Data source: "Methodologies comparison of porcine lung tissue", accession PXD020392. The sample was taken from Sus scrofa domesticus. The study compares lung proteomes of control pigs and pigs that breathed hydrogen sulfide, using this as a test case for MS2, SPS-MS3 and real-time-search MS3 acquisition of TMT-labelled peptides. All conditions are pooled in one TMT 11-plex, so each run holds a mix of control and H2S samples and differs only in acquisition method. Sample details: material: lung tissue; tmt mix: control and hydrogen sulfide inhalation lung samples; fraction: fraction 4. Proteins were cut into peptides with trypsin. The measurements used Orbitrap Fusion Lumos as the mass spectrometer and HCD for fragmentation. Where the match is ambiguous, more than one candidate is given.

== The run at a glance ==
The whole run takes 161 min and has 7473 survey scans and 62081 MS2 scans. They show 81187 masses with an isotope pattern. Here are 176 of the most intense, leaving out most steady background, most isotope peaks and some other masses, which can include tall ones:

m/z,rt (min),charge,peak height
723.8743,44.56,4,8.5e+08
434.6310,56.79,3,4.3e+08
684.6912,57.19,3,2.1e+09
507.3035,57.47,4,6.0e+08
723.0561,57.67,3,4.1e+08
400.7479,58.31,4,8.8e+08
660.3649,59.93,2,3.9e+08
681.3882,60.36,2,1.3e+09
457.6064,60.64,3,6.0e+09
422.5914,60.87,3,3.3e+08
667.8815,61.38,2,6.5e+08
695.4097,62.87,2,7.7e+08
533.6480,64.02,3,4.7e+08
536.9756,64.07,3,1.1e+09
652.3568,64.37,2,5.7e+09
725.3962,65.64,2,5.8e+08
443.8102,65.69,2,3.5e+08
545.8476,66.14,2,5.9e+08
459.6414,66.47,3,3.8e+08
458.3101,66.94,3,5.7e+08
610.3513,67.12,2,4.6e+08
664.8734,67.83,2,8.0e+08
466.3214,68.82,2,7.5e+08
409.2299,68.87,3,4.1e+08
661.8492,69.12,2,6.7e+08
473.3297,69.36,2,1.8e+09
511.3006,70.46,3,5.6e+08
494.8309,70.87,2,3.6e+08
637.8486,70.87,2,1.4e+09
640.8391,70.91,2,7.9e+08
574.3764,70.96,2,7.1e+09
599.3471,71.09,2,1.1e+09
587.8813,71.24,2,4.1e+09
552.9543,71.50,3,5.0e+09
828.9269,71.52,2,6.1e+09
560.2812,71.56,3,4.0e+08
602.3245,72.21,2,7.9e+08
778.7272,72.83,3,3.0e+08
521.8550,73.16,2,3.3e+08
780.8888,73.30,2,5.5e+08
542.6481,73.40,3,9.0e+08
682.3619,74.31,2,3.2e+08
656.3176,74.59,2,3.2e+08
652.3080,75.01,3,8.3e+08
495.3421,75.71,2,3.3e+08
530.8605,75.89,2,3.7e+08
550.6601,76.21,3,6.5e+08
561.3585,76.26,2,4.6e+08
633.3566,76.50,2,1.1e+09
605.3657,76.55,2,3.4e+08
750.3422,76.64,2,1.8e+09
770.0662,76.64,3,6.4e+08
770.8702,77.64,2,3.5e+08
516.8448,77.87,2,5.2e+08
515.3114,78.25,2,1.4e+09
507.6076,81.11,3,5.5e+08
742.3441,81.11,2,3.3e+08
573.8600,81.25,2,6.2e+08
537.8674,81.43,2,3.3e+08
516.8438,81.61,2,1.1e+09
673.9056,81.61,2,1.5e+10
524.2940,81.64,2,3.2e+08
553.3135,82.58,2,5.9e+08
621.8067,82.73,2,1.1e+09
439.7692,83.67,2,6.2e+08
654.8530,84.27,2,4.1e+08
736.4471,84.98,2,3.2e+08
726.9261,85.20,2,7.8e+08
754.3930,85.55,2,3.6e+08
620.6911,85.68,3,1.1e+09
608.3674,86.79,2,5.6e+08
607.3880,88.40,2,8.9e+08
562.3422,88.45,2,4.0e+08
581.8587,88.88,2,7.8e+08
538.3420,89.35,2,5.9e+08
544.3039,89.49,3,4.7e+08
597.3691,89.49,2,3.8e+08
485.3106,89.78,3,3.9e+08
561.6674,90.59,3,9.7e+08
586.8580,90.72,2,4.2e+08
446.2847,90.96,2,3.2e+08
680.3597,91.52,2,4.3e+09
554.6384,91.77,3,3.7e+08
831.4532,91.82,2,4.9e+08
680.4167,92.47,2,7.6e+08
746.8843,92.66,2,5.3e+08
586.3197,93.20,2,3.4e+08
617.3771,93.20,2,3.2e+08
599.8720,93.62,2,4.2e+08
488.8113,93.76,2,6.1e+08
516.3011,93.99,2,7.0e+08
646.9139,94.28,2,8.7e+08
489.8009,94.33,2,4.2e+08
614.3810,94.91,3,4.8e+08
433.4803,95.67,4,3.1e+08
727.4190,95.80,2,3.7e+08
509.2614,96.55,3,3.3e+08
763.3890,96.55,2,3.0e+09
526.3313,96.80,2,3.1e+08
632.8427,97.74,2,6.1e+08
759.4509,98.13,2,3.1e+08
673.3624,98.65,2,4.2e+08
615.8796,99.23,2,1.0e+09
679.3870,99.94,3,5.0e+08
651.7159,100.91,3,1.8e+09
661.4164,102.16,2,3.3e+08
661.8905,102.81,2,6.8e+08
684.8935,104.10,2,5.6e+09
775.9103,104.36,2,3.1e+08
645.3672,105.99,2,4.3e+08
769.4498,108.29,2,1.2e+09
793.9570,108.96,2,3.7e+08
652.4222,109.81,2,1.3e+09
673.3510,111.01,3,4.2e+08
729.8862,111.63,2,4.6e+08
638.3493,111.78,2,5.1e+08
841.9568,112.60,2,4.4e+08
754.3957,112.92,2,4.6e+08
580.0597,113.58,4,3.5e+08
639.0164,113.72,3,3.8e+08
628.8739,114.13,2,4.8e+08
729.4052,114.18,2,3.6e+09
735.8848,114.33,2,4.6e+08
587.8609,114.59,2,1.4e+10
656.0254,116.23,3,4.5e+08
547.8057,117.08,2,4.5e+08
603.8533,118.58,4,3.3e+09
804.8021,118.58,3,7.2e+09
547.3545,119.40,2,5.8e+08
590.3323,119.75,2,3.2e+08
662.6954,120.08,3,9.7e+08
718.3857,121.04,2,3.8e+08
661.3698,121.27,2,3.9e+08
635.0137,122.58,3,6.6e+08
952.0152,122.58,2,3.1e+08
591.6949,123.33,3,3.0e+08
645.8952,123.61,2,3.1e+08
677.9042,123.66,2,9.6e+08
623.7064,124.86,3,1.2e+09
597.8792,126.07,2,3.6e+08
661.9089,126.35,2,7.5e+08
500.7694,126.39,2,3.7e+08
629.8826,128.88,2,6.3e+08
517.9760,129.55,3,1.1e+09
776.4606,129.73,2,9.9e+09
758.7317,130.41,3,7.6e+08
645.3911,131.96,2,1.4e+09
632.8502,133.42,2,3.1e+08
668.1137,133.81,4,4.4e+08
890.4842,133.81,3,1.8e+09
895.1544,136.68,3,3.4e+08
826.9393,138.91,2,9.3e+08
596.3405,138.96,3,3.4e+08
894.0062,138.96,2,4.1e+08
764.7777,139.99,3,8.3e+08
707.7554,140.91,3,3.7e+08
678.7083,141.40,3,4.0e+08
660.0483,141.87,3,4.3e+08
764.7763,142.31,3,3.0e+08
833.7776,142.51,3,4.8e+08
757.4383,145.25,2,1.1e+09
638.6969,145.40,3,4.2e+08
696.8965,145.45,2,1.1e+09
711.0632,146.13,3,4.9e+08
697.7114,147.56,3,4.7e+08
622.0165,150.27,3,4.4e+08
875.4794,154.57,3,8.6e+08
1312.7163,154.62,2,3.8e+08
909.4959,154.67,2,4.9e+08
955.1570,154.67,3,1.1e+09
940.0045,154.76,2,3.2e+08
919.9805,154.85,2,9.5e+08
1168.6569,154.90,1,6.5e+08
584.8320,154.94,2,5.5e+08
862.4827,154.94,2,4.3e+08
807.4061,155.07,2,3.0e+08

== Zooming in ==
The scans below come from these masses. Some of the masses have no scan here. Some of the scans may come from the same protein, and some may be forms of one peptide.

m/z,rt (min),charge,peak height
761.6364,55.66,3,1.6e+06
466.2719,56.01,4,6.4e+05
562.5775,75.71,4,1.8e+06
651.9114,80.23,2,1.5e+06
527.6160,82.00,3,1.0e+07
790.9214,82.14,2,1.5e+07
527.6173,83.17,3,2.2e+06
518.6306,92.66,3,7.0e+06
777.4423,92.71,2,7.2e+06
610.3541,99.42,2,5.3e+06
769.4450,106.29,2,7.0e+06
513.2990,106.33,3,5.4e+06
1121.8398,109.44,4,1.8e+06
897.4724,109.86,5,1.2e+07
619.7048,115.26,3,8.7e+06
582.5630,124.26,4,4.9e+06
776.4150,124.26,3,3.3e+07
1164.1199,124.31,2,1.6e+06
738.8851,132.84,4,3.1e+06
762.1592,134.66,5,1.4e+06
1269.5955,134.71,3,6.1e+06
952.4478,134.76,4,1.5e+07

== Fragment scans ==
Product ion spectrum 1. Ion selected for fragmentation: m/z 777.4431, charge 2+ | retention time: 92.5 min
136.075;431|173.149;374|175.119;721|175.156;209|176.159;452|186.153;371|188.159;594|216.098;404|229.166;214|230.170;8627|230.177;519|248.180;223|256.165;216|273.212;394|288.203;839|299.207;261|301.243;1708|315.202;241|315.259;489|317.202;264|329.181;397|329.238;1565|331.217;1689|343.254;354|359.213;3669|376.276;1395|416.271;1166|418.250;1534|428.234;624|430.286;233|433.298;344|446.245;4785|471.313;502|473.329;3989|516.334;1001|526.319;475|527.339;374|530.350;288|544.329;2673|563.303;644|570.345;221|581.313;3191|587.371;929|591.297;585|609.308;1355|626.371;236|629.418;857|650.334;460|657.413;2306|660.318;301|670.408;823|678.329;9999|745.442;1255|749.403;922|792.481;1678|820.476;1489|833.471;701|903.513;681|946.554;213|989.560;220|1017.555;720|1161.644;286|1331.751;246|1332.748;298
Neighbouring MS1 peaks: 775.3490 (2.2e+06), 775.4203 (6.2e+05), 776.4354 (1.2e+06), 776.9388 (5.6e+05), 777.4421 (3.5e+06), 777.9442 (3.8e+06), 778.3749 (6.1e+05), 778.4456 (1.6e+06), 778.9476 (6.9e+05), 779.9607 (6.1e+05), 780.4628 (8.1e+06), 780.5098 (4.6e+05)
Proposed sequence: [TMT6plex]-VSQLYM[Oxidation]NPK[TMT6plex] - 0.99
Labelled peaks: immonium Y = 136.075, tag ion = 230.170, a1 = 301.243, int SQL = 329.181, b1 = 329.238, y1 = 376.276, b2 = 416.271, y2 = 473.329, a3 = 516.334, b3-H2O = 526.319, b3 = 544.329, y3-NH3 = 570.345, y3 = 587.371, a4 = 629.418, b4 = 657.413, y4-CH4SO = 670.408, precursor-CH4SO++ = 745.442, a5 = 792.481, b5 = 820.476, y5-CH4SO = 833.471, b6-CH4SO = 903.513, y6-CH4SO = 946.554, b7-CH4SO = 1017.555, y8-CH4SO = 1161.644

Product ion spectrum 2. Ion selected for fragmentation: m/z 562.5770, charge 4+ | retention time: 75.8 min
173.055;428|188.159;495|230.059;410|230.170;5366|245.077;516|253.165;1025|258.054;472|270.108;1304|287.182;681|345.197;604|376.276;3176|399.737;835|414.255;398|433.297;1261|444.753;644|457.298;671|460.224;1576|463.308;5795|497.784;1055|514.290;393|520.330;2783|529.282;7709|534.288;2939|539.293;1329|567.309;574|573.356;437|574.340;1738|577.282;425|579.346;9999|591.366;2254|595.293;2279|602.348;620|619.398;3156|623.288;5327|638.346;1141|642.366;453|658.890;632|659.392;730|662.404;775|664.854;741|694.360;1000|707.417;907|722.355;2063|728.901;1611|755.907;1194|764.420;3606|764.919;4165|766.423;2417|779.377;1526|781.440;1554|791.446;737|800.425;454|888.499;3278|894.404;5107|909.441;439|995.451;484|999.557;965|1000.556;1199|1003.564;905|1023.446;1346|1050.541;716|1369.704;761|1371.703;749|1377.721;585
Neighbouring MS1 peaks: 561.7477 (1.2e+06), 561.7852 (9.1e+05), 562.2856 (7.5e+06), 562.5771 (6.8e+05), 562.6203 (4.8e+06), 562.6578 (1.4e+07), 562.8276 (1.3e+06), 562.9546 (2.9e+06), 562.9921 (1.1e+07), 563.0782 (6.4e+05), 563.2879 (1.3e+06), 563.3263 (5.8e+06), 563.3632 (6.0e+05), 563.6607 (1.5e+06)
Proposed sequence: [TMT6plex]-HEAAVPPLAVSSTRPEK[TMT6plex] - 0.85
Labelled peaks: tag ion = 230.170, y2++ = 253.165, y5+++ = 287.182, y7+++ = 345.197, y1 = 376.276, b3 = 567.309, y9++ = 602.348, b4 = 638.346, b11-H2O++ = 642.366, y10++ = 658.890, y10++ isotope = 659.392, y11++ = 707.417

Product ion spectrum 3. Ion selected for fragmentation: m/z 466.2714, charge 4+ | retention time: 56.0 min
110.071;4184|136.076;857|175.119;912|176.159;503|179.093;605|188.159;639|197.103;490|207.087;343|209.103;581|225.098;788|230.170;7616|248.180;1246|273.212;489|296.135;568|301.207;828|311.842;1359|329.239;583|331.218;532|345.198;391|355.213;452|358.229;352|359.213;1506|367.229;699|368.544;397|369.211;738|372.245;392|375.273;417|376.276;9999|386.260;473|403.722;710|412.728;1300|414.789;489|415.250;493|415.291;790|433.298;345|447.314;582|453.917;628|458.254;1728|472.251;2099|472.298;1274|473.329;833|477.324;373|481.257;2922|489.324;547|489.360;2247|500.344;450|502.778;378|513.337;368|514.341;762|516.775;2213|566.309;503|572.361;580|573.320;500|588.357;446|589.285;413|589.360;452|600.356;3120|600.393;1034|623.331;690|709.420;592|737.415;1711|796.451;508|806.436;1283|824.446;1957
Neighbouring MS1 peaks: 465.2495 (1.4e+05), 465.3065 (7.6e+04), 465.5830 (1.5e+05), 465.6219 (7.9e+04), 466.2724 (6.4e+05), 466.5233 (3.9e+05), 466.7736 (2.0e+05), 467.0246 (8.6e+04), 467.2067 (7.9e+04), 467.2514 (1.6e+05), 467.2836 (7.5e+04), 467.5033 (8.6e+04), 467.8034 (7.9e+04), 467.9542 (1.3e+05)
Proposed sequence: [TMT6plex]-ELQHSHAVNQLK[TMT6plex] - 0.99
Labelled peaks: immonium H = 110.071, int HS-CO = 197.103, int HS-H2O = 207.087, int HA = 209.103, int HS = 225.098, tag ion = 230.170, int SHA = 296.135, a1 = 331.218, b1 = 359.213, b4++ = 369.211, y1 = 376.276, b5-H2O++ = 403.722, b5++ = 412.728, b6-H2O++ = 472.251, b2 = 472.298, b6++ = 481.257, y2 = 489.360, b7++ = 516.775, b8++ = 566.309, a3 = 572.361, b3 = 600.356, y3-NH3 = 600.393, b9++ = 623.331, a4 = 709.420, b4 = 737.415, a5 = 796.451, b5-H2O = 806.436, b5 = 824.446

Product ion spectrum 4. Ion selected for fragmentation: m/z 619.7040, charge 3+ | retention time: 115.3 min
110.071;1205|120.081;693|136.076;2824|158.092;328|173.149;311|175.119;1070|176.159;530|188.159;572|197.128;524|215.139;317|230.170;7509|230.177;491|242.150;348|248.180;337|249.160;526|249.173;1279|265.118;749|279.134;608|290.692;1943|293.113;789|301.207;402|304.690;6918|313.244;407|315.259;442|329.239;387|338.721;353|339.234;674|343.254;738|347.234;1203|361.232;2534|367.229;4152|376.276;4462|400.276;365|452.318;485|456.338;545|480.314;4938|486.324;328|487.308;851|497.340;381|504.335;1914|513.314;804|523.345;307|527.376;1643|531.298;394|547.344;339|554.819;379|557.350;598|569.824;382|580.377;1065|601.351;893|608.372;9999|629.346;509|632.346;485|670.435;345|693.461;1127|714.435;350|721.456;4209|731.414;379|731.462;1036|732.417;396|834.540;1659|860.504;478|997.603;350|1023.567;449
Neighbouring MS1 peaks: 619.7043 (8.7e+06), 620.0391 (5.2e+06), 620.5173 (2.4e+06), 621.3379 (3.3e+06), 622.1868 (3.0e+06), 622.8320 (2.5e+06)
Proposed sequence: [TMT6plex]-HLQIIYEINQK[TMT6plex] - 0.99
Labelled peaks: immonium H = 110.071, immonium Y = 136.076, tag ion = 230.170, int LQ = 242.150, int YE-CO = 265.118, int YE = 293.113, b3++ = 304.690, a1 = 339.234, b4++ = 361.232, b1 = 367.229, y1 = 376.276, a2 = 452.318, b2 = 480.314, y2-H2O = 486.324, y2-NH3 = 487.308, y2 = 504.335, b7-H2O++ = 554.819, a3 = 580.377, y3-NH3 = 601.351, b3 = 608.372, a4 = 693.461, y4-NH3 = 714.435, b4 = 721.456, y4 = 731.462, b10-H2O++ = 732.417, b5 = 834.540, y5 = 860.504, b6 = 997.603, y6 = 1023.567

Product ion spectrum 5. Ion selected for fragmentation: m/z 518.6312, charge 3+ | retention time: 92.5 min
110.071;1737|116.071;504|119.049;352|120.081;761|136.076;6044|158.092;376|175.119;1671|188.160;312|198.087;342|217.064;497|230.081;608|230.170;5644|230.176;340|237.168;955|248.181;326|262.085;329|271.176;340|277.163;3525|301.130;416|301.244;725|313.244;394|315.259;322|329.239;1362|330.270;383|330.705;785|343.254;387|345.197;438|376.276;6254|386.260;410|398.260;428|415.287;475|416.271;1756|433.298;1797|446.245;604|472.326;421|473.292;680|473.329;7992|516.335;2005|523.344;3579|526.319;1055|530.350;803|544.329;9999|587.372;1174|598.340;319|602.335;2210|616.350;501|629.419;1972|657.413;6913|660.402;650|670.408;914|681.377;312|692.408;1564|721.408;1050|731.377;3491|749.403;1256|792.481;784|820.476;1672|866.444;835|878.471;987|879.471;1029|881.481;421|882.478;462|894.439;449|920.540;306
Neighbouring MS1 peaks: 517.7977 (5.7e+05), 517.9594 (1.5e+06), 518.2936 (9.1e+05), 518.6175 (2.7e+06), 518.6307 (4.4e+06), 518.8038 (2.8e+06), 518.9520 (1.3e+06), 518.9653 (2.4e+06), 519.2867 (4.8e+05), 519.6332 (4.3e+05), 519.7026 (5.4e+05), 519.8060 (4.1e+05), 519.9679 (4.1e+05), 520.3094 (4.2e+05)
The same neutral mass as scan 1, at another charge and at about the same time. Shared peaks include that scan's b1, b2, b3, b4, b5, y1, y2 and y3.
Proposed sequence: [TMT6plex]-VSQLYM[Oxidation]NPK[TMT6plex] - 0.99
Labelled peaks: immonium Y = 136.076, tag ion = 230.170, y2++ = 237.168, int M[Oxidation]N = 262.085, a1 = 301.244, b1 = 329.239, y1 = 376.276, b2-H2O = 398.260, b2 = 416.271, y2 = 473.329, a3 = 516.335, b3-H2O = 526.319, b3 = 544.329, y3 = 587.372, a4 = 629.419, b4 = 657.413, y4-CH4SO = 670.408, a5 = 792.481, b5 = 820.476

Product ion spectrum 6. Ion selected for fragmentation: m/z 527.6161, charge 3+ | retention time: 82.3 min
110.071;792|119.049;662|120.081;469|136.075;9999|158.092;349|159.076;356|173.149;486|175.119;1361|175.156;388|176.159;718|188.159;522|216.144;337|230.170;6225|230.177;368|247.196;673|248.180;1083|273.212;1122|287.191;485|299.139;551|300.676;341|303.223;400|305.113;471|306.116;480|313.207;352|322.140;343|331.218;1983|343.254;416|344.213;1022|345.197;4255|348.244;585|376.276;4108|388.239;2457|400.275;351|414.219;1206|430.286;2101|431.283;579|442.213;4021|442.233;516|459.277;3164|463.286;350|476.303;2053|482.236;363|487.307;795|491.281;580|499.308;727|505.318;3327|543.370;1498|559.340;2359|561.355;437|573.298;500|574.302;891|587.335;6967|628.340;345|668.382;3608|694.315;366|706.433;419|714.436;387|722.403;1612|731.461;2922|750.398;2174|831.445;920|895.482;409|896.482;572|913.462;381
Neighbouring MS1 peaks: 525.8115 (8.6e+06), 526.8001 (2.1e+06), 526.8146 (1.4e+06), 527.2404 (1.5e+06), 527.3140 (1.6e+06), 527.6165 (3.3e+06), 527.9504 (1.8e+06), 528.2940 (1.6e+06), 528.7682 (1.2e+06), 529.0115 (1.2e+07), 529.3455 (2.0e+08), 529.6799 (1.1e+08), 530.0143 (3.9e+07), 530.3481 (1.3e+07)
Proposed sequence: [TMT6plex]-TQQYYYEK[TMT6plex] - 0.99
Labelled peaks: immonium Y = 136.075, tag ion = 230.170, a1 = 303.223, b1 = 331.218, y1 = 376.276, a2 = 431.283, b2 = 459.277, y2-H2O = 487.307, y2 = 505.318, a3 = 559.340, b3 = 587.335, y3 = 668.382, a4 = 722.403, b4 = 750.398, y4 = 831.445, b5 = 913.462

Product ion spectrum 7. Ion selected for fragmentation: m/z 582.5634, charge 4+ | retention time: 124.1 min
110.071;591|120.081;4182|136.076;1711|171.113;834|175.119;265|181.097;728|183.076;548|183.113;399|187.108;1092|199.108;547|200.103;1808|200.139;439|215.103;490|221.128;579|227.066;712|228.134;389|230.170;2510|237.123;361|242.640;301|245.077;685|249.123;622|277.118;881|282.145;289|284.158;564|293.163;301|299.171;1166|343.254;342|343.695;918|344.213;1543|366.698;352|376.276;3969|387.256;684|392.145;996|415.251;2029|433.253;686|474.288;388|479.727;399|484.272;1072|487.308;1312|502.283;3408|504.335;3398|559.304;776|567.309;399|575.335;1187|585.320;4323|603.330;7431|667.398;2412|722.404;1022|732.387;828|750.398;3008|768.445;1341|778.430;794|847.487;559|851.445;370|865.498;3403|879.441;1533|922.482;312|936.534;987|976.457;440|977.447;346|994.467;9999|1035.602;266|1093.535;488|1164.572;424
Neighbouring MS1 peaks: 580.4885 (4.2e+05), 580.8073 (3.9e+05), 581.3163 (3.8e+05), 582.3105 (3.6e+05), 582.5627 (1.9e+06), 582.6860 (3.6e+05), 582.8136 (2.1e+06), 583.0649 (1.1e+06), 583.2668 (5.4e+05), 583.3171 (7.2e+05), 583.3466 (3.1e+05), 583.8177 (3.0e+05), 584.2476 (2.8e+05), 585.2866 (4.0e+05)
Proposed sequence: [TMT6plex]-NASTFEDVAQVAPTYQK[TMT6plex] - 0.99
Labelled peaks: immonium F = 120.081, immonium Y = 136.076, int VA = 171.113, int PT-H2O = 181.097, int DV-CO = 187.108, int PT = 199.108, int AQ = 200.103, int QV-CO = 200.139, int DV = 215.103, int TF-CO = 221.128, int ED-H2O = 227.066, int QV = 228.134, tag ion = 230.170, int ED = 245.077, int TF = 249.123, int FE = 277.118, int VAQ = 299.171, b1 = 344.213, y1 = 376.276, a2 = 387.256, int FED = 392.145, b2 = 415.251, y5++ = 433.253, a3 = 474.288, b3-H2O = 484.272, y2-NH3 = 487.308, b3 = 502.283, y2 = 504.335, a4 = 575.335, b4-H2O = 585.320, b4 = 603.330, y3 = 667.398, a5 = 722.404, b5-H2O = 732.387, b5 = 750.398, y4 = 768.445, y5-H2O = 847.487, a6 = 851.445, y5 = 865.498, b6 = 879.441, y6 = 936.534, b7-H2O = 976.457, b7-NH3 = 977.447, b7 = 994.467, y7 = 1035.602, b8 = 1093.535, b9 = 1164.572

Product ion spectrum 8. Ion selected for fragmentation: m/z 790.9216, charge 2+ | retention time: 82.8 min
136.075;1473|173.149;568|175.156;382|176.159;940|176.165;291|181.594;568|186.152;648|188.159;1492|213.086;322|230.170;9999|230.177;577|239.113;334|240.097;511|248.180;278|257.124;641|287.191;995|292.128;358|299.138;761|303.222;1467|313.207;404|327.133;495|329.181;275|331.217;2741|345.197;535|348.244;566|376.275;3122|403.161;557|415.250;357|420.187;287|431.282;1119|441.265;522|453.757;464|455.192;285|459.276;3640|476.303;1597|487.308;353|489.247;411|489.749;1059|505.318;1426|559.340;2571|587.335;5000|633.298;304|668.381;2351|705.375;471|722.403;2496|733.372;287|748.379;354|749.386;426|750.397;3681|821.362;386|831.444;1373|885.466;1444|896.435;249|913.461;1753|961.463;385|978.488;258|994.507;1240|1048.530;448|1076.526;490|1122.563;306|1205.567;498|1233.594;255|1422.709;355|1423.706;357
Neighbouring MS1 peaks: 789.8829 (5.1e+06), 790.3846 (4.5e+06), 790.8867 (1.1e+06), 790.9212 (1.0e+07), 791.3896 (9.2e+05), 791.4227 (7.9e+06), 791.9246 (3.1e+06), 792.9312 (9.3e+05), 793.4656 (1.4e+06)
Same neutral mass as scan 6, in a different charge state and at about the same time. Recurring here: scan 6's b2, b3, b4, b5, y1, y2, y3 and y4.
Proposed sequence: [TMT6plex]-TQQYYYEK[TMT6plex] - 0.99
Labelled peaks: immonium Y = 136.075, tag ion = 230.170, int QQ = 257.124, int QY = 292.128, int YY-CO = 299.138, a1 = 303.222, int YY = 327.133, b1 = 331.217, y1 = 376.275, int QQY = 420.187, a2 = 431.282, b2-H2O = 441.265, int QYY = 455.192, b2 = 459.276, y2-H2O = 487.308, y5-NH3++ = 489.247, y2 = 505.318, a3 = 559.340, b3 = 587.335, y3 = 668.381, a4 = 722.403, b4-NH3 = 733.372, b4 = 750.397, y4 = 831.444, a5 = 885.466, b5-NH3 = 896.435, b5 = 913.461, y5 = 994.507, a6 = 1048.530, b6 = 1076.526, y6 = 1122.563, b7 = 1205.567, y7-NH3 = 1233.594

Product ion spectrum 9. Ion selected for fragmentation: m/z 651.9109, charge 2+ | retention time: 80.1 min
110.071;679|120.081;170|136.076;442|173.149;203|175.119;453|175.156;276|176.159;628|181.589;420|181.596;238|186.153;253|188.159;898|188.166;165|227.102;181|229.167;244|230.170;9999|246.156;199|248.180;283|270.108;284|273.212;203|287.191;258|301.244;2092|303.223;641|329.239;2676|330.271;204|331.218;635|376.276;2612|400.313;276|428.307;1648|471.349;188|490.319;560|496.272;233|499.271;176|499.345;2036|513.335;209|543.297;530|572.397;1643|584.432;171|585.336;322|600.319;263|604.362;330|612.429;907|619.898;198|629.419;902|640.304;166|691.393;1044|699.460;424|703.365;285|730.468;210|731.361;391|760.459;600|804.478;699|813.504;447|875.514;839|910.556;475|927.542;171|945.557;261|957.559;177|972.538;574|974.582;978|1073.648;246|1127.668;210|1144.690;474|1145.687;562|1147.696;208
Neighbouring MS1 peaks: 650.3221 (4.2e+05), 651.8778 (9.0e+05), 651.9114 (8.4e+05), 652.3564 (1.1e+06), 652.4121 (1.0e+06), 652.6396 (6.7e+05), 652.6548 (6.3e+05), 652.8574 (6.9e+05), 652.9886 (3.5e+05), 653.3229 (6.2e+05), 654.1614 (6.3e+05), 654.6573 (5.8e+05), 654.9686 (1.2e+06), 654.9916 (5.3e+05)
Proposed sequence: [TMT6plex]-VVALSNNK[TMT6plex] - 0.99
Labelled peaks: tag ion = 230.170, a1 = 301.244, b1 = 329.239, y1 = 376.276, a2 = 400.313, b2 = 428.307, a3 = 471.349, y2 = 490.319, b3 = 499.345, a4 = 584.432, y3 = 604.362, b4 = 612.429, y4 = 691.393, b5 = 699.460, y5 = 804.478, b6 = 813.504, y6 = 875.514, b7 = 927.542, y7-NH3 = 957.559, y7 = 974.582

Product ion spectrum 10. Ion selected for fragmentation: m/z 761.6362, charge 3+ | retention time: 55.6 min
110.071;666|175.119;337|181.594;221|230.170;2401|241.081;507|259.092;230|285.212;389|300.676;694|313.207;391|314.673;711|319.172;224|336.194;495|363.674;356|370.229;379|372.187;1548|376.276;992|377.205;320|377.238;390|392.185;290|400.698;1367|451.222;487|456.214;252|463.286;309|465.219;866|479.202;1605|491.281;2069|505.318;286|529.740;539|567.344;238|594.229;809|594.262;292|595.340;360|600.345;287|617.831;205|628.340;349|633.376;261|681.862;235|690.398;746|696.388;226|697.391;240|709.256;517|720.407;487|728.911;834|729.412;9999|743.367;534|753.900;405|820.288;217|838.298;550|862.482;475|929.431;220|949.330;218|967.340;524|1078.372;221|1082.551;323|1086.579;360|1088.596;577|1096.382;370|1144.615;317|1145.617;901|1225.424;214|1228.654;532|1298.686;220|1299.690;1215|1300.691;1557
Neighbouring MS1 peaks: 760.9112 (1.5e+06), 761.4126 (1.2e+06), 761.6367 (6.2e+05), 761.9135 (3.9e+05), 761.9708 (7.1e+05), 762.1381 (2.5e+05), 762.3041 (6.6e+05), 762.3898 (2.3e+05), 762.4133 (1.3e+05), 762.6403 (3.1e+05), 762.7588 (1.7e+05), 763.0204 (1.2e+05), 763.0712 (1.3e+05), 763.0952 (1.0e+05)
Proposed sequence: [TMT6plex]-FNHDGEEEEEEDDC[Carbamidomethyl]GSR - 0.99
Labelled peaks: immonium H = 110.071, y1 = 175.119, tag ion = 230.170, b3++ = 314.673, y3 = 319.172, b4-NH3++ = 363.674, b4++ = 372.187, b1 = 377.238, b5-NH3++ = 392.185, b5++ = 400.698, b6-H2O++ = 456.214, a2 = 463.286, b6++ = 465.219, y4 = 479.202, b2 = 491.281, b7++ = 529.740, y5 = 594.229, b8++ = 594.262, a3 = 600.345, b3 = 628.340, y6 = 709.256, b4 = 743.367, y7-H2O = 820.288, y7 = 838.298, b6 = 929.431, y8-H2O = 949.330, y8 = 967.340, y9-H2O = 1078.372, y9 = 1096.382, y10 = 1225.424
Further peaks fit a co-eluting peptide: [TMT6plex]-M[Oxidation]GPGATAGGAEK[TMT6plex] [z=2] - y1 = 376.276, y2 = 505.318, y4 = 633.376, y5 = 690.398, y7 = 862.482, y11 = 1144.615

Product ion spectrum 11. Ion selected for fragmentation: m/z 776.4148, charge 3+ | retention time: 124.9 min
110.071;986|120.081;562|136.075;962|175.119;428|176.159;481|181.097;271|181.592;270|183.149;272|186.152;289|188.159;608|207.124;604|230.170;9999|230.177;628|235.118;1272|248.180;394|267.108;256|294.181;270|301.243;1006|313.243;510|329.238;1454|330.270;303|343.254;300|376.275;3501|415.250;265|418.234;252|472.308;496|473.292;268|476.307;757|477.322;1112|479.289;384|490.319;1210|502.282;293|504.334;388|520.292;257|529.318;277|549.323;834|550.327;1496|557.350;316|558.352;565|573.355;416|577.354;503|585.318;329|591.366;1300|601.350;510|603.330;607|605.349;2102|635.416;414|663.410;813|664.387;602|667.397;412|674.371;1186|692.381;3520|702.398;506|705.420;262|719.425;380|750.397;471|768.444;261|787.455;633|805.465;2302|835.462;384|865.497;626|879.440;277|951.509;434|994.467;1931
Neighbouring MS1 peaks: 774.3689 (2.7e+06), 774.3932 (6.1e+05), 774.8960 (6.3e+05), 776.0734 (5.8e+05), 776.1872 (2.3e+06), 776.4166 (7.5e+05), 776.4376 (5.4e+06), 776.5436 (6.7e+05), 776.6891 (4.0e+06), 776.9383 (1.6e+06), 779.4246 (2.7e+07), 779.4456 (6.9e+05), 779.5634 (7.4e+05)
The same neutral mass as scan 7, in a different charge state. Shared peaks include scan 7's b5, b6, b7, y1, y2, y3, y4 and y5.
Proposed sequence: [TMT6plex]-NASTFEDVAQVAPTYQK[TMT6plex] - 0.99
Labelled peaks: immonium F = 120.081, immonium Y = 136.075, tag ion = 230.170, y1 = 376.275, b2 = 415.250, b3 = 502.282, y2 = 504.334, b4-H2O = 585.318, b4 = 603.330, y3 = 667.397, b5 = 750.397, y4 = 768.444, y5 = 865.497, b6 = 879.440, b7 = 994.467

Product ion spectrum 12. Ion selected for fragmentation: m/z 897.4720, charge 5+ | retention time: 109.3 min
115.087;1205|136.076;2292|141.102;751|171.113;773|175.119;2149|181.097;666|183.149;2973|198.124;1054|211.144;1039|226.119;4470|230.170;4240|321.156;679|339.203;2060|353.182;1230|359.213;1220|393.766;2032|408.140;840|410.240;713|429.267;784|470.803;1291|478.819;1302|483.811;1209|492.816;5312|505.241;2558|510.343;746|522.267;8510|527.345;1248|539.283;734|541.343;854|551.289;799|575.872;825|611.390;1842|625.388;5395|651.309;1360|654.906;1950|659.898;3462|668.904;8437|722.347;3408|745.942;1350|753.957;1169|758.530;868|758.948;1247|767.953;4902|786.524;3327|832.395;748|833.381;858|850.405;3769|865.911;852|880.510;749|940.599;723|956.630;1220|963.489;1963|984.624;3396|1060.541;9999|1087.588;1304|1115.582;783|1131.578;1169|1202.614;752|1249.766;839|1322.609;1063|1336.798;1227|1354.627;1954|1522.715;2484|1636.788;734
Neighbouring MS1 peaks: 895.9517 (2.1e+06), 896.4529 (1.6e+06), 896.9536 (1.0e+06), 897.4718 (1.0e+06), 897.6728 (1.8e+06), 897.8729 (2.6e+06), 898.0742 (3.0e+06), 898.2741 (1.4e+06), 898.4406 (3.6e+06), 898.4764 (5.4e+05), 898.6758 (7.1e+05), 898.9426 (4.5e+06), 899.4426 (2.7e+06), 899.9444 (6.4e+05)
Proposed sequence: [TMT6plex]-AQK[TMT6plex]PTPPASPTPQPAPERPPSSPVYEDAAPLQAEPSYR - 0.90
Labelled peaks: immonium Y = 136.076, y1 = 175.119, int PL-CO = 183.149, int PQ-CO = 198.124, int PL = 211.144, int PQ = 226.119, tag ion = 230.170, y2-NH3 = 321.156, int PLQ = 339.203, int PPAS = 353.182, b3++ = 393.766, int YED = 408.140, int APLQ = 410.240, b2 = 429.267, b5-H2O++ = 483.811, b5++ = 492.816, y4-NH3 = 505.241, y4 = 522.267, int PLQAE = 539.283, b6++ = 541.343, b8++ = 625.388, y5 = 651.309, b9-H2O++ = 659.898, b9++ = 668.904, y6 = 722.347, a3 = 758.530, b11-H2O++ = 758.948, b11++ = 767.953, b3 = 786.524, y7-H2O = 832.395, y7-NH3 = 833.381, y7 = 850.405, b13++ = 880.510, a5 = 956.630, y8 = 963.489, b5 = 984.624, y9 = 1060.541, y10 = 1131.578, y11 = 1202.614, b8 = 1249.766, b9 = 1336.798

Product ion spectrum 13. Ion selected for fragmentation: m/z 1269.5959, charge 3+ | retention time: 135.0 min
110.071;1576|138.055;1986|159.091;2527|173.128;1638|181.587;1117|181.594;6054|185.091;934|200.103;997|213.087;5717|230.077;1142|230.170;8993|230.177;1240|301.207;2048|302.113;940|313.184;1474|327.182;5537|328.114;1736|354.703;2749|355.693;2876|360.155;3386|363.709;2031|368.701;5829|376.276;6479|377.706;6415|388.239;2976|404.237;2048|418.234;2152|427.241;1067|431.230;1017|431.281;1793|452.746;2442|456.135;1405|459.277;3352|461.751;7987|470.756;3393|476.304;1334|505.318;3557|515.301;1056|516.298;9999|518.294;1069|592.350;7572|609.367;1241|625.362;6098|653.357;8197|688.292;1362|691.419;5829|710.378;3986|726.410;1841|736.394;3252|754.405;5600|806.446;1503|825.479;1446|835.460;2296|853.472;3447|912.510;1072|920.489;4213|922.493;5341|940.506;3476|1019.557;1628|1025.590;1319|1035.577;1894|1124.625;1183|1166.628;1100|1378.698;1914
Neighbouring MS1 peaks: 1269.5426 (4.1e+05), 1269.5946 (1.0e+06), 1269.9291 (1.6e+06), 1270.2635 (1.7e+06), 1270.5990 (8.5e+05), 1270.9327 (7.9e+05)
Proposed sequence: [TMT6plex]-ASAGHTVSIAQDDGGADDWETDPDFVNDVSEK[TMT6plex] - 0.99
Labelled peaks: immonium H = 110.071, immonium W = 159.091, int DP-CO = 185.091, int AQ = 200.103, int DP = 213.087, int ND = 230.077, tag ion = 230.170, b1 = 301.207, int DW = 302.113, int IAQ = 313.184, b5++ = 327.182, int DPD = 328.114, int PDF = 360.155, b6-H2O++ = 368.701, y1 = 376.276, b6++ = 377.706, b2 = 388.239, b7-H2O++ = 418.234, b7++ = 427.241, a3 = 431.281, b3 = 459.277, b8-H2O++ = 461.751, b8++ = 470.756, y2 = 505.318, b4 = 516.298, b9-H2O++ = 518.294, y3 = 592.350, a5 = 625.362, b5 = 653.357, int PDFVND = 688.292, y4 = 691.419, a6 = 726.410, b6-H2O = 736.394, b6 = 754.405, y5 = 806.446, a7 = 825.479, b7-H2O = 835.460, b7 = 853.472, a8 = 912.510, y6 = 920.489, b8-H2O = 922.493, b8 = 940.506, y7 = 1019.557, b9-H2O = 1035.577, b10 = 1124.625, y8 = 1166.628, y10 = 1378.698

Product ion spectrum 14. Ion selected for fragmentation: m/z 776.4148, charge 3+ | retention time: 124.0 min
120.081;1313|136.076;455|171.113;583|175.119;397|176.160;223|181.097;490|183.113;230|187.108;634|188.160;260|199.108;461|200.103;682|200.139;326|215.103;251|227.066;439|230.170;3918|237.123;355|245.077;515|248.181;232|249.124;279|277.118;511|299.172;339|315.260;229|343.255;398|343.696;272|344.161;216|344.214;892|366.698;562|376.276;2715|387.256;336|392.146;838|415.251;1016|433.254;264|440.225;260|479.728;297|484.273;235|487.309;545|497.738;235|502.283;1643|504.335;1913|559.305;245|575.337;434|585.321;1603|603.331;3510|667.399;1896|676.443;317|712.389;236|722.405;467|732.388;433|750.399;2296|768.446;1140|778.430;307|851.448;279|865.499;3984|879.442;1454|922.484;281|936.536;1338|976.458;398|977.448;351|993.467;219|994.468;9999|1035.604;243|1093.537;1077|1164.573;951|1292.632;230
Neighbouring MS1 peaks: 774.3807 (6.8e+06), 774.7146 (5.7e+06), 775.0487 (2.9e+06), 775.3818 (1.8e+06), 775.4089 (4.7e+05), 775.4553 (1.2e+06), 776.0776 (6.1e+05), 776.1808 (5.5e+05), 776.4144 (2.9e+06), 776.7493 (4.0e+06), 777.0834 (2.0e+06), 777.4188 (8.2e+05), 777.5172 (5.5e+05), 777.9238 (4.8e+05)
The same precursor as scan 11. Shared peaks include that scan's b5, b6, b7, y1, y2, y3, y4 and y5.
Proposed sequence: [TMT6plex]-NASTFEDVAQVAPTYQK[TMT6plex] - 0.99
Labelled peaks: immonium F = 120.081, immonium Y = 136.076, int VA = 171.113, int PT-H2O = 181.097, int DV-CO = 187.108, int PT = 199.108, int AQ = 200.103, int DV = 215.103, int ED-H2O = 227.066, tag ion = 230.170, int ED = 245.077, int TF = 249.124, int FE = 277.118, int VAQ = 299.172, b1 = 344.214, y1 = 376.276, a2 = 387.256, int FED = 392.146, b2 = 415.251, y5++ = 433.254, b3-H2O = 484.273, y2-NH3 = 487.309, b3 = 502.283, y2 = 504.335, a4 = 575.337, b4-H2O = 585.321, b4 = 603.331, y3 = 667.399, a5 = 722.405, b5-H2O = 732.388, b5 = 750.399, y4 = 768.446, a6 = 851.448, y5 = 865.499, b6 = 879.442, y6 = 936.536, b7-H2O = 976.458, b7-NH3 = 977.448, b7 = 994.468, y7 = 1035.604, b8 = 1093.537, b9 = 1164.573, b10 = 1292.632

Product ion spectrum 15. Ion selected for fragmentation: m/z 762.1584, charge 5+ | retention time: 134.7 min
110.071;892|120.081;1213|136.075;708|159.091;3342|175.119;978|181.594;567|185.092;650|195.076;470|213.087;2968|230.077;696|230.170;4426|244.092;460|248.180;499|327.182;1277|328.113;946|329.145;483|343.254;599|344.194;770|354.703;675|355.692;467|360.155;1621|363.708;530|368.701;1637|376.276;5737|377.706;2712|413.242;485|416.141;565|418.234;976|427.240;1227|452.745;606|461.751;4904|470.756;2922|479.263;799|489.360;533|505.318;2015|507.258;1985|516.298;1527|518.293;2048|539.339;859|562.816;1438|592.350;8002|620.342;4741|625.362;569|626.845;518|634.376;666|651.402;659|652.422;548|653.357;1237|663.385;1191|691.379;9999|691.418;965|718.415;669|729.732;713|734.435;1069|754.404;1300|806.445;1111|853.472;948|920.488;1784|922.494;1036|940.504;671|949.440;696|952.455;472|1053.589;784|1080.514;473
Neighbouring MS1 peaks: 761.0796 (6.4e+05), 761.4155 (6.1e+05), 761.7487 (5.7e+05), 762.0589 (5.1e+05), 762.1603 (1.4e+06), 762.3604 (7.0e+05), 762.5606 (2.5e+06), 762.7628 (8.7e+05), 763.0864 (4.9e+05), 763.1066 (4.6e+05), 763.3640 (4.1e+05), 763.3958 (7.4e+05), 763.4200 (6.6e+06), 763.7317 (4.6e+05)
The same neutral mass as scan 13, in a different charge state and at about the same time. Shared peaks include that scan's b8, b8++, y1, y2, y3, y4, y5 and y6.
Proposed sequence: [TMT6plex]-ASAGHTVSIAQDDGGADDWETDPDFVNDVSEK[TMT6plex] - 0.90
Labelled peaks: immonium H = 110.071, immonium F = 120.081, immonium W = 159.091, int DP-CO = 185.092, int DP = 213.087, int ND = 230.077, tag ion = 230.170, int QD = 244.092, b5++ = 327.182, int DPD = 328.113, int VND = 329.145, int PDF = 360.155, b6-H2O++ = 368.701, y1 = 376.276, b6++ = 377.706, int QDDG = 416.141, b7-H2O++ = 418.234, b7++ = 427.240, b8-H2O++ = 461.751, b8++ = 470.756, y2 = 505.318, b4 = 516.298, b9-H2O++ = 518.293, b10++ = 562.816, y3 = 592.350, a5 = 625.362, b11++ = 626.845, b5 = 653.357, y4 = 691.418, b6 = 754.404, y5 = 806.445, b7 = 853.472, y6 = 920.488, b8-H2O = 922.494, b8 = 940.504, b18++ = 949.440, b9 = 1053.589

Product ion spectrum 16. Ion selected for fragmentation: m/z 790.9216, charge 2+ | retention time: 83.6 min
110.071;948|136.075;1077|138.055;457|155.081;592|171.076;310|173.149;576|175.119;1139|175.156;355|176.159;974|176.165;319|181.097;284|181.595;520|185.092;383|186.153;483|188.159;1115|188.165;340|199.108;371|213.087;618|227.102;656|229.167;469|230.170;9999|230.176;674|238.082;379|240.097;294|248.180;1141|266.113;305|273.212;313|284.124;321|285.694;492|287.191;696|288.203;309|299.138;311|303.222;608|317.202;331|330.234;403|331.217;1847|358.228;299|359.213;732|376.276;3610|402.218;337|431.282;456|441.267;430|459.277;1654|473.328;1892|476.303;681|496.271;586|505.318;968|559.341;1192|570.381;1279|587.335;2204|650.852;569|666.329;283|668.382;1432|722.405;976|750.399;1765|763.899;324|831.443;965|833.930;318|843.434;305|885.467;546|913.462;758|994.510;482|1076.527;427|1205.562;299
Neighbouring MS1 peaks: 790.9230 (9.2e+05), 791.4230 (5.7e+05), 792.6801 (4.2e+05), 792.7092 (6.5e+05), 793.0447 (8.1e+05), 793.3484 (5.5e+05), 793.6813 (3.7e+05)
The same precursor as scan 8. Shared peaks include that scan's b5, b6, b7, y1, y2, y3, y4 and y5.
Proposed sequence: [TMT6plex]-TQQYYYEK[TMT6plex] - 0.99
Labelled peaks: immonium Y = 136.075, tag ion = 230.170, a1 = 303.222, b1 = 331.217, y1 = 376.276, a2 = 431.282, b2-H2O = 441.267, b2 = 459.277, y2 = 505.318, a3 = 559.341, b3 = 587.335, y3 = 668.382, a4 = 722.405, b4 = 750.399, y4 = 831.443, a5 = 885.467, b5 = 913.462, y5 = 994.510, b6 = 1076.527, b7 = 1205.562

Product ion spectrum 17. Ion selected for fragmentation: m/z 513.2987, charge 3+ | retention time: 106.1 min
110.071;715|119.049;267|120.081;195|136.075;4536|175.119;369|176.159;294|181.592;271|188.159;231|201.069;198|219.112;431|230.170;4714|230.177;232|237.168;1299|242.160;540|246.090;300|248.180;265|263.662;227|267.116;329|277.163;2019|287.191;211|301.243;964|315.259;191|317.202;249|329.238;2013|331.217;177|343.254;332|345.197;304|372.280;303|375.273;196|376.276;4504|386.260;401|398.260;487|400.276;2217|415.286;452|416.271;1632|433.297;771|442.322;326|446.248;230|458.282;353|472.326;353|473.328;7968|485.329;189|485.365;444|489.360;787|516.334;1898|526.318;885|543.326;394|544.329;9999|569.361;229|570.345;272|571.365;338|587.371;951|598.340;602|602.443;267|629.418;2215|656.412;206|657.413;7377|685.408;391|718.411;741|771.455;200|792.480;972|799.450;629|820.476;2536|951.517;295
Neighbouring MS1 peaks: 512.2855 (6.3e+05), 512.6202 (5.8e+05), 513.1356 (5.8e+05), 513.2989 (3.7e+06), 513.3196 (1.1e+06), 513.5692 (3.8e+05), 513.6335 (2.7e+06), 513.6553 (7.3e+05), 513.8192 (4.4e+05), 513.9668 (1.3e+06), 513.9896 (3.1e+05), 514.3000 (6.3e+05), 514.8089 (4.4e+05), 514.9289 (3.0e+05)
Compared with scan 1, the neutral mass is about 16.00 Da lighter. Shared peaks include scan 1's b1, b2, b3, b4, b5, y1, y2 and y3.
Proposed sequence: [TMT6plex]-VSQLYMNPK[TMT6plex] - 0.99
Labelled peaks: immonium Y = 136.075, tag ion = 230.170, y2++ = 237.168, int MN = 246.090, a1 = 301.243, b1 = 329.238, y1 = 376.276, b2-H2O = 398.260, b2 = 416.271, y2 = 473.328, a3 = 516.334, b3-H2O = 526.318, b3 = 544.329, y3-H2O = 569.361, y3-NH3 = 570.345, y3 = 587.371, a4 = 629.418, b4 = 657.413, y4 = 718.411, a5 = 792.480, b5 = 820.476, b6 = 951.517

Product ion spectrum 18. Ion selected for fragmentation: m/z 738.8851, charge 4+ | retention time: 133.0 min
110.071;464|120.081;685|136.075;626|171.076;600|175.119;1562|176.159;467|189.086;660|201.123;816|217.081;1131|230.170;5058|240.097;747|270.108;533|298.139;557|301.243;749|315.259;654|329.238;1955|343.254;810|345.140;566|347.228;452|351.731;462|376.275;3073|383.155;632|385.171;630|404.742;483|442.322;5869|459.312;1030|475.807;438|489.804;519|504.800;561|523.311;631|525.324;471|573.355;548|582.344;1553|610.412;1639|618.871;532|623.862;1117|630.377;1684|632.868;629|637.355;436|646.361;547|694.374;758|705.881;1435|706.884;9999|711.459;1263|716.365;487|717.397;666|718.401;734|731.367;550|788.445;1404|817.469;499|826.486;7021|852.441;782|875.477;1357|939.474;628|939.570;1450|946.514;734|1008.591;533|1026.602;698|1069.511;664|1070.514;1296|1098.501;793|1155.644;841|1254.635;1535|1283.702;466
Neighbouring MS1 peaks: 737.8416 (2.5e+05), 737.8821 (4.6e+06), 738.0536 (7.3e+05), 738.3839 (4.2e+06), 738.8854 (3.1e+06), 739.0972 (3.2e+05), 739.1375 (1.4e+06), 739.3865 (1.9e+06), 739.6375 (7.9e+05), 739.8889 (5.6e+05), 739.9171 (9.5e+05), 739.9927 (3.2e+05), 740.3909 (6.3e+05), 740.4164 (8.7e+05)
Proposed sequence: [TMT6plex]-VIPATDLSEQISTAGTEASGTGNM[Oxidation]K[TMT6plex] - 0.99
Labelled peaks: tag ion = 230.170, a1 = 301.243, b1 = 329.238, int SEQ = 345.140, y1 = 376.275, int PATD = 385.171, b2 = 442.322, y2-CH4SO = 459.312, y2 = 523.311, y3-CH4SO = 573.355, b4 = 610.412, y4-CH4SO = 630.377, y3 = 637.355, y4 = 694.374, b5 = 711.459, y6-CH4SO = 788.445, b6 = 826.486, y6 = 852.441, y7-CH4SO = 875.477, y7 = 939.474, b7 = 939.570, y8-CH4SO = 946.514, b8-H2O = 1008.591, b8 = 1026.602, b9 = 1155.644, b10 = 1283.702

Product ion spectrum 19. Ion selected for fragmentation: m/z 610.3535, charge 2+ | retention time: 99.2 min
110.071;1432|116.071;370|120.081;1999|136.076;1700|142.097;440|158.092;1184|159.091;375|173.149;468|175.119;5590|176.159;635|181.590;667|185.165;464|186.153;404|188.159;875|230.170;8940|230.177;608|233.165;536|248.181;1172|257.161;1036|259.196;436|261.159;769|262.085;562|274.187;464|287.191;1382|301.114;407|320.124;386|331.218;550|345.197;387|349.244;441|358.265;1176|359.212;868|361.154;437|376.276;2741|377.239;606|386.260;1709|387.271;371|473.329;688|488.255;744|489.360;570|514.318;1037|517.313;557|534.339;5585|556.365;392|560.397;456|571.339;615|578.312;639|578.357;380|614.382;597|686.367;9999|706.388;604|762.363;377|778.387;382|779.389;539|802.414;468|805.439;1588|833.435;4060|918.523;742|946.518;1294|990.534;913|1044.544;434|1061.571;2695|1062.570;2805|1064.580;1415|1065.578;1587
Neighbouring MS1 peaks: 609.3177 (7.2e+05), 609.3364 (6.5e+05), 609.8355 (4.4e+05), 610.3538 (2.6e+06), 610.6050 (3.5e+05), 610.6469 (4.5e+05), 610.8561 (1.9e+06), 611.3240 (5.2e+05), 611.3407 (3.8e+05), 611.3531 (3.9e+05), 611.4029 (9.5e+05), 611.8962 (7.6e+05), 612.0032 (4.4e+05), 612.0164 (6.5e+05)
Proposed sequence: [TMT6plex]-GVQGDFLVR - 0.99
Labelled peaks: immonium F = 120.081, y1-NH3 = 158.092, y1 = 175.119, tag ion = 230.170, int FL-CO = 233.165, y2-NH3 = 257.161, a1 = 259.196, int FL = 261.159, y2 = 274.187, b1 = 287.191, int QGD = 301.114, int GDF = 320.124, a2 = 358.265, b2 = 386.260, y3 = 387.271, b3 = 514.318, y4-NH3 = 517.313, y4 = 534.339, b4 = 571.339, b5 = 686.367, y6 = 706.388, a6 = 805.439, b6 = 833.435, a7 = 918.523, b7 = 946.518

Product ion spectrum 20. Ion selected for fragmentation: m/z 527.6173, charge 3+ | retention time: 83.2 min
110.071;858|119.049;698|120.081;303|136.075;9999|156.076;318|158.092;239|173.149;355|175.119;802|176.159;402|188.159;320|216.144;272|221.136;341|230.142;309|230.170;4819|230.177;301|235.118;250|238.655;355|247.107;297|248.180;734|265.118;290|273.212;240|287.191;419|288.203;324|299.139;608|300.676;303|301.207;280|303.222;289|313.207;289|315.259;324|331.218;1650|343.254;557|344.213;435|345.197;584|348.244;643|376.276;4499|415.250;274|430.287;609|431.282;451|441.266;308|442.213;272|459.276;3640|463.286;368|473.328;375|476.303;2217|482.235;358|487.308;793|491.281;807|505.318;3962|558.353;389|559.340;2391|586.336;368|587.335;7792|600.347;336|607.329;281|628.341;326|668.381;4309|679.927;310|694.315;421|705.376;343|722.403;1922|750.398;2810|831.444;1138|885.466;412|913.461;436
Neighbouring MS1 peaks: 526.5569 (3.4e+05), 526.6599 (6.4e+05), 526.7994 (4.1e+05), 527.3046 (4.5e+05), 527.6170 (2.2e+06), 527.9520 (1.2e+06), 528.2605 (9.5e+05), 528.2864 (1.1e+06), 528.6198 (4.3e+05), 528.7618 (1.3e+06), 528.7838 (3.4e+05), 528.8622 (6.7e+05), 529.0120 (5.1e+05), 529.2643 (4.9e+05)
Same neutral mass as scan 8, at another charge and at about the same time. Recurring here: scan 8's b2, b3, b4, b5, y1, y2, y3 and y4.
Proposed sequence: [TMT6plex]-TQQYYYEK[TMT6plex] - 0.99
Labelled peaks: immonium Y = 136.075, tag ion = 230.170, a1 = 303.222, b1 = 331.218, y1 = 376.276, a2 = 431.282, b2-H2O = 441.266, b2 = 459.276, y2-H2O = 487.308, y2 = 505.318, a3 = 559.340, b3 = 587.335, y3 = 668.381, a4 = 722.403, b4 = 750.398, y4 = 831.444, a5 = 885.466, b5 = 913.461

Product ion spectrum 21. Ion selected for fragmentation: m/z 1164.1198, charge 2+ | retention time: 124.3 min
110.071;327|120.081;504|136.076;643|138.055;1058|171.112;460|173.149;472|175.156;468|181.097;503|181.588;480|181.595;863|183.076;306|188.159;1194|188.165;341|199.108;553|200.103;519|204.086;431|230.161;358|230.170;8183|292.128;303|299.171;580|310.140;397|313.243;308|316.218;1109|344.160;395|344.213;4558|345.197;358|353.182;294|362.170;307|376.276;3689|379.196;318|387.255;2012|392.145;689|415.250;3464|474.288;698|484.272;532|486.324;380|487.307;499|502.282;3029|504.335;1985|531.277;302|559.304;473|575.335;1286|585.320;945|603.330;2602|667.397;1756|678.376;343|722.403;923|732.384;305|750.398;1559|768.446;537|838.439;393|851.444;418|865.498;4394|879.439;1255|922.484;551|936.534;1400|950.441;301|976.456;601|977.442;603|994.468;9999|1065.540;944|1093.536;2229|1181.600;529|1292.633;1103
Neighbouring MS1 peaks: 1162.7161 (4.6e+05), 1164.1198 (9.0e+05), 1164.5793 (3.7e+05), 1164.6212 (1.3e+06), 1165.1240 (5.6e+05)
Same neutral mass as scan 7, at another charge and at about the same time. Shared peaks include that scan's b7, b8, y1, y2, y3, y4, y5 and y6.
Proposed sequence: [TMT6plex]-NASTFEDVAQVAPTYQK[TMT6plex] - 0.99
Labelled peaks: immonium F = 120.081, immonium Y = 136.076, int VA = 171.112, int PT-H2O = 181.097, int PT = 199.108, int AQ = 200.103, tag ion = 230.170, int YQ = 292.128, int VAQ = 299.171, a1 = 316.218, int PTY-H2O = 344.160, b1 = 344.213, int PTY = 362.170, y1 = 376.276, a2 = 387.255, int FED = 392.145, b2 = 415.250, a3 = 474.288, b3-H2O = 484.272, y2-H2O = 486.324, y2-NH3 = 487.307, b3 = 502.282, y2 = 504.335, a4 = 575.335, b4-H2O = 585.320, b4 = 603.330, y3 = 667.397, a5 = 722.403, b5-H2O = 732.384, b5 = 750.398, y4 = 768.446, a6 = 851.444, y5 = 865.498, b6 = 879.439, y6 = 936.534, b7-H2O = 976.456, b7-NH3 = 977.442, b7 = 994.468, a8 = 1065.540, b8 = 1093.536, b10 = 1292.633

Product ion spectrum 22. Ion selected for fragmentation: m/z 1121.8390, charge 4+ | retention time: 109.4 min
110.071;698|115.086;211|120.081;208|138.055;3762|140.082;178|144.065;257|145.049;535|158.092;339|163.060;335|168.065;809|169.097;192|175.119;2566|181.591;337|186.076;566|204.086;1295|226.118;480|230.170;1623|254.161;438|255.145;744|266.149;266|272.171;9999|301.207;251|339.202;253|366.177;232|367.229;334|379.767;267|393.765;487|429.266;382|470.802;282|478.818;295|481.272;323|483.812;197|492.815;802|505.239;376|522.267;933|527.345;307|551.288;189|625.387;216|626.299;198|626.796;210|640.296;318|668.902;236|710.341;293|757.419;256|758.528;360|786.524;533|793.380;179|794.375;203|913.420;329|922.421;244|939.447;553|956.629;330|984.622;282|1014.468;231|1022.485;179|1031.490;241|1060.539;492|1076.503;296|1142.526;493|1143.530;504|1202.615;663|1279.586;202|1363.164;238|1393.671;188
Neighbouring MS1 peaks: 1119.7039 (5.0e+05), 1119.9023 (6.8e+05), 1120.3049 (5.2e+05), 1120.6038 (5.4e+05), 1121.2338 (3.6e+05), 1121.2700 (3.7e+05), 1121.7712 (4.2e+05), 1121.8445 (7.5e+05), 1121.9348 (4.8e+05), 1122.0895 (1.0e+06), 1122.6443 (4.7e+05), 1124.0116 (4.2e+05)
Proposed sequence: [TMT6plex]-AQK[TMT6plex]PTPPASPTPQPAPERPPSSPVYEDAAPLQAEPSYR picked at isotope +1 - 0.90
Labelled peaks: y1-NH3 = 158.092, y1 = 175.119, tag ion = 230.170, int PPA = 266.149, b1 = 301.207, int PLQ = 339.202, b3++ = 393.765, b2 = 429.266, b5-H2O++ = 483.812, b5++ = 492.815, y4-NH3 = 505.239, y4 = 522.267, b8++ = 625.387, b9++ = 668.902, a3 = 758.528, b3 = 786.524, a5 = 956.629, b5 = 984.622, y9 = 1060.539, y11 = 1202.615

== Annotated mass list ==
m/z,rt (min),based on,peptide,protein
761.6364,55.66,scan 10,[TMT6plex]-FNHDGEEEEEEDDC[Carbamidomethyl]GSR,ZC3H14
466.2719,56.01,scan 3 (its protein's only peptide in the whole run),[TMT6plex]-ELQHSHAVNQLK[TMT6plex],Serologically defined colon cancer antigen 8 (A0A8D1X7E4) (rests on one peptide)
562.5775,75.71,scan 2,[TMT6plex]-HEAAVPPLAVSSTRPEK[TMT6plex],ZC3H14
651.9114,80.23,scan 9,[TMT6plex]-VVALSNNK[TMT6plex],ERBIN
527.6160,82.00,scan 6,[TMT6plex]-TQQYYYEK[TMT6plex],"Alpha-1,4 glucan phosphorylase (A0A4X1SEW9)"
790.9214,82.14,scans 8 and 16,[TMT6plex]-TQQYYYEK[TMT6plex],"Alpha-1,4 glucan phosphorylase (A0A4X1SEW9)"
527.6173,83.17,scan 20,[TMT6plex]-TQQYYYEK[TMT6plex],"Alpha-1,4 glucan phosphorylase (A0A4X1SEW9)"
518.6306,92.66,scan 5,[TMT6plex]-VSQLYM[Oxidation]NPK[TMT6plex],"Alpha-1,4 glucan phosphorylase (A0A4X1SEW9)"
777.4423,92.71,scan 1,[TMT6plex]-VSQLYM[Oxidation]NPK[TMT6plex],"Alpha-1,4 glucan phosphorylase (A0A4X1SEW9)"
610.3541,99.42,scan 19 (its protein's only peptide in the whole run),[TMT6plex]-GVQGDFLVR,NCK2 (rests on one peptide)
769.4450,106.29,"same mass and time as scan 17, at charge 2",[TMT6plex]-VSQLYMNPK[TMT6plex],"Alpha-1,4 glucan phosphorylase (A0A4X1SEW9)"
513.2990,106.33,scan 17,[TMT6plex]-VSQLYMNPK[TMT6plex],"Alpha-1,4 glucan phosphorylase (A0A4X1SEW9)"
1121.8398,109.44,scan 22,[TMT6plex]-AQK[TMT6plex]PTPPASPTPQPAPERPPSSPVYEDAAPLQAEPSYR picked at isotope +1,Cortactin (A0A8D1FDV2)
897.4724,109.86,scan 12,[TMT6plex]-AQK[TMT6plex]PTPPASPTPQPAPERPPSSPVYEDAAPLQAEPSYR,Cortactin (A0A8D1FDV2)
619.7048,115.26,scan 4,[TMT6plex]-HLQIIYEINQK[TMT6plex],"Alpha-1,4 glucan phosphorylase (A0A4X1SEW9)"
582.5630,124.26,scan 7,[TMT6plex]-NASTFEDVAQVAPTYQK[TMT6plex],Cortactin (A0A8D1FDV2)
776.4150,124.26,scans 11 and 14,[TMT6plex]-NASTFEDVAQVAPTYQK[TMT6plex],Cortactin (A0A8D1FDV2)
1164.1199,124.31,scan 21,[TMT6plex]-NASTFEDVAQVAPTYQK[TMT6plex],Cortactin (A0A8D1FDV2)
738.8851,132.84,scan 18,[TMT6plex]-VIPATDLSEQISTAGTEASGTGNM[Oxidation]K[TMT6plex],"Alpha-1,4 glucan phosphorylase (A0A4X1SEW9)"
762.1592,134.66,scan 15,[TMT6plex]-ASAGHTVSIAQDDGGADDWETDPDFVNDVSEK[TMT6plex],Cortactin (A0A8D1FDV2)
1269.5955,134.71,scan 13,[TMT6plex]-ASAGHTVSIAQDDGGADDWETDPDFVNDVSEK[TMT6plex],Cortactin (A0A8D1FDV2)
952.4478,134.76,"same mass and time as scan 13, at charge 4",[TMT6plex]-ASAGHTVSIAQDDGGADDWETDPDFVNDVSEK[TMT6plex],Cortactin (A0A8D1FDV2)

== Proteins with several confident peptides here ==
- Scans 1, 4, 5, 6, 8, 16, 17, 18 and 20: 4 peptides of Alpha-1,4 glucan phosphorylase (A0A4X1SEW9). These scans cover residues 71-78, 400-410, 657-681 and 788-796 of its 888 residues.
- Scans 2 and 10: 2 peptides of Zinc finger CCCH domain-containing protein 14 (ZC3H14, A0A287BD48). These scans cover residues 110-126 and 308-324 of its 736 residues.
- Scans 7, 11, 12, 13, 14, 15, 21 and 22: 3 peptides of Cortactin (A0A8D1FDV2). These scans cover residues 54-85, 370-386 and 447-484 of its 764 residues.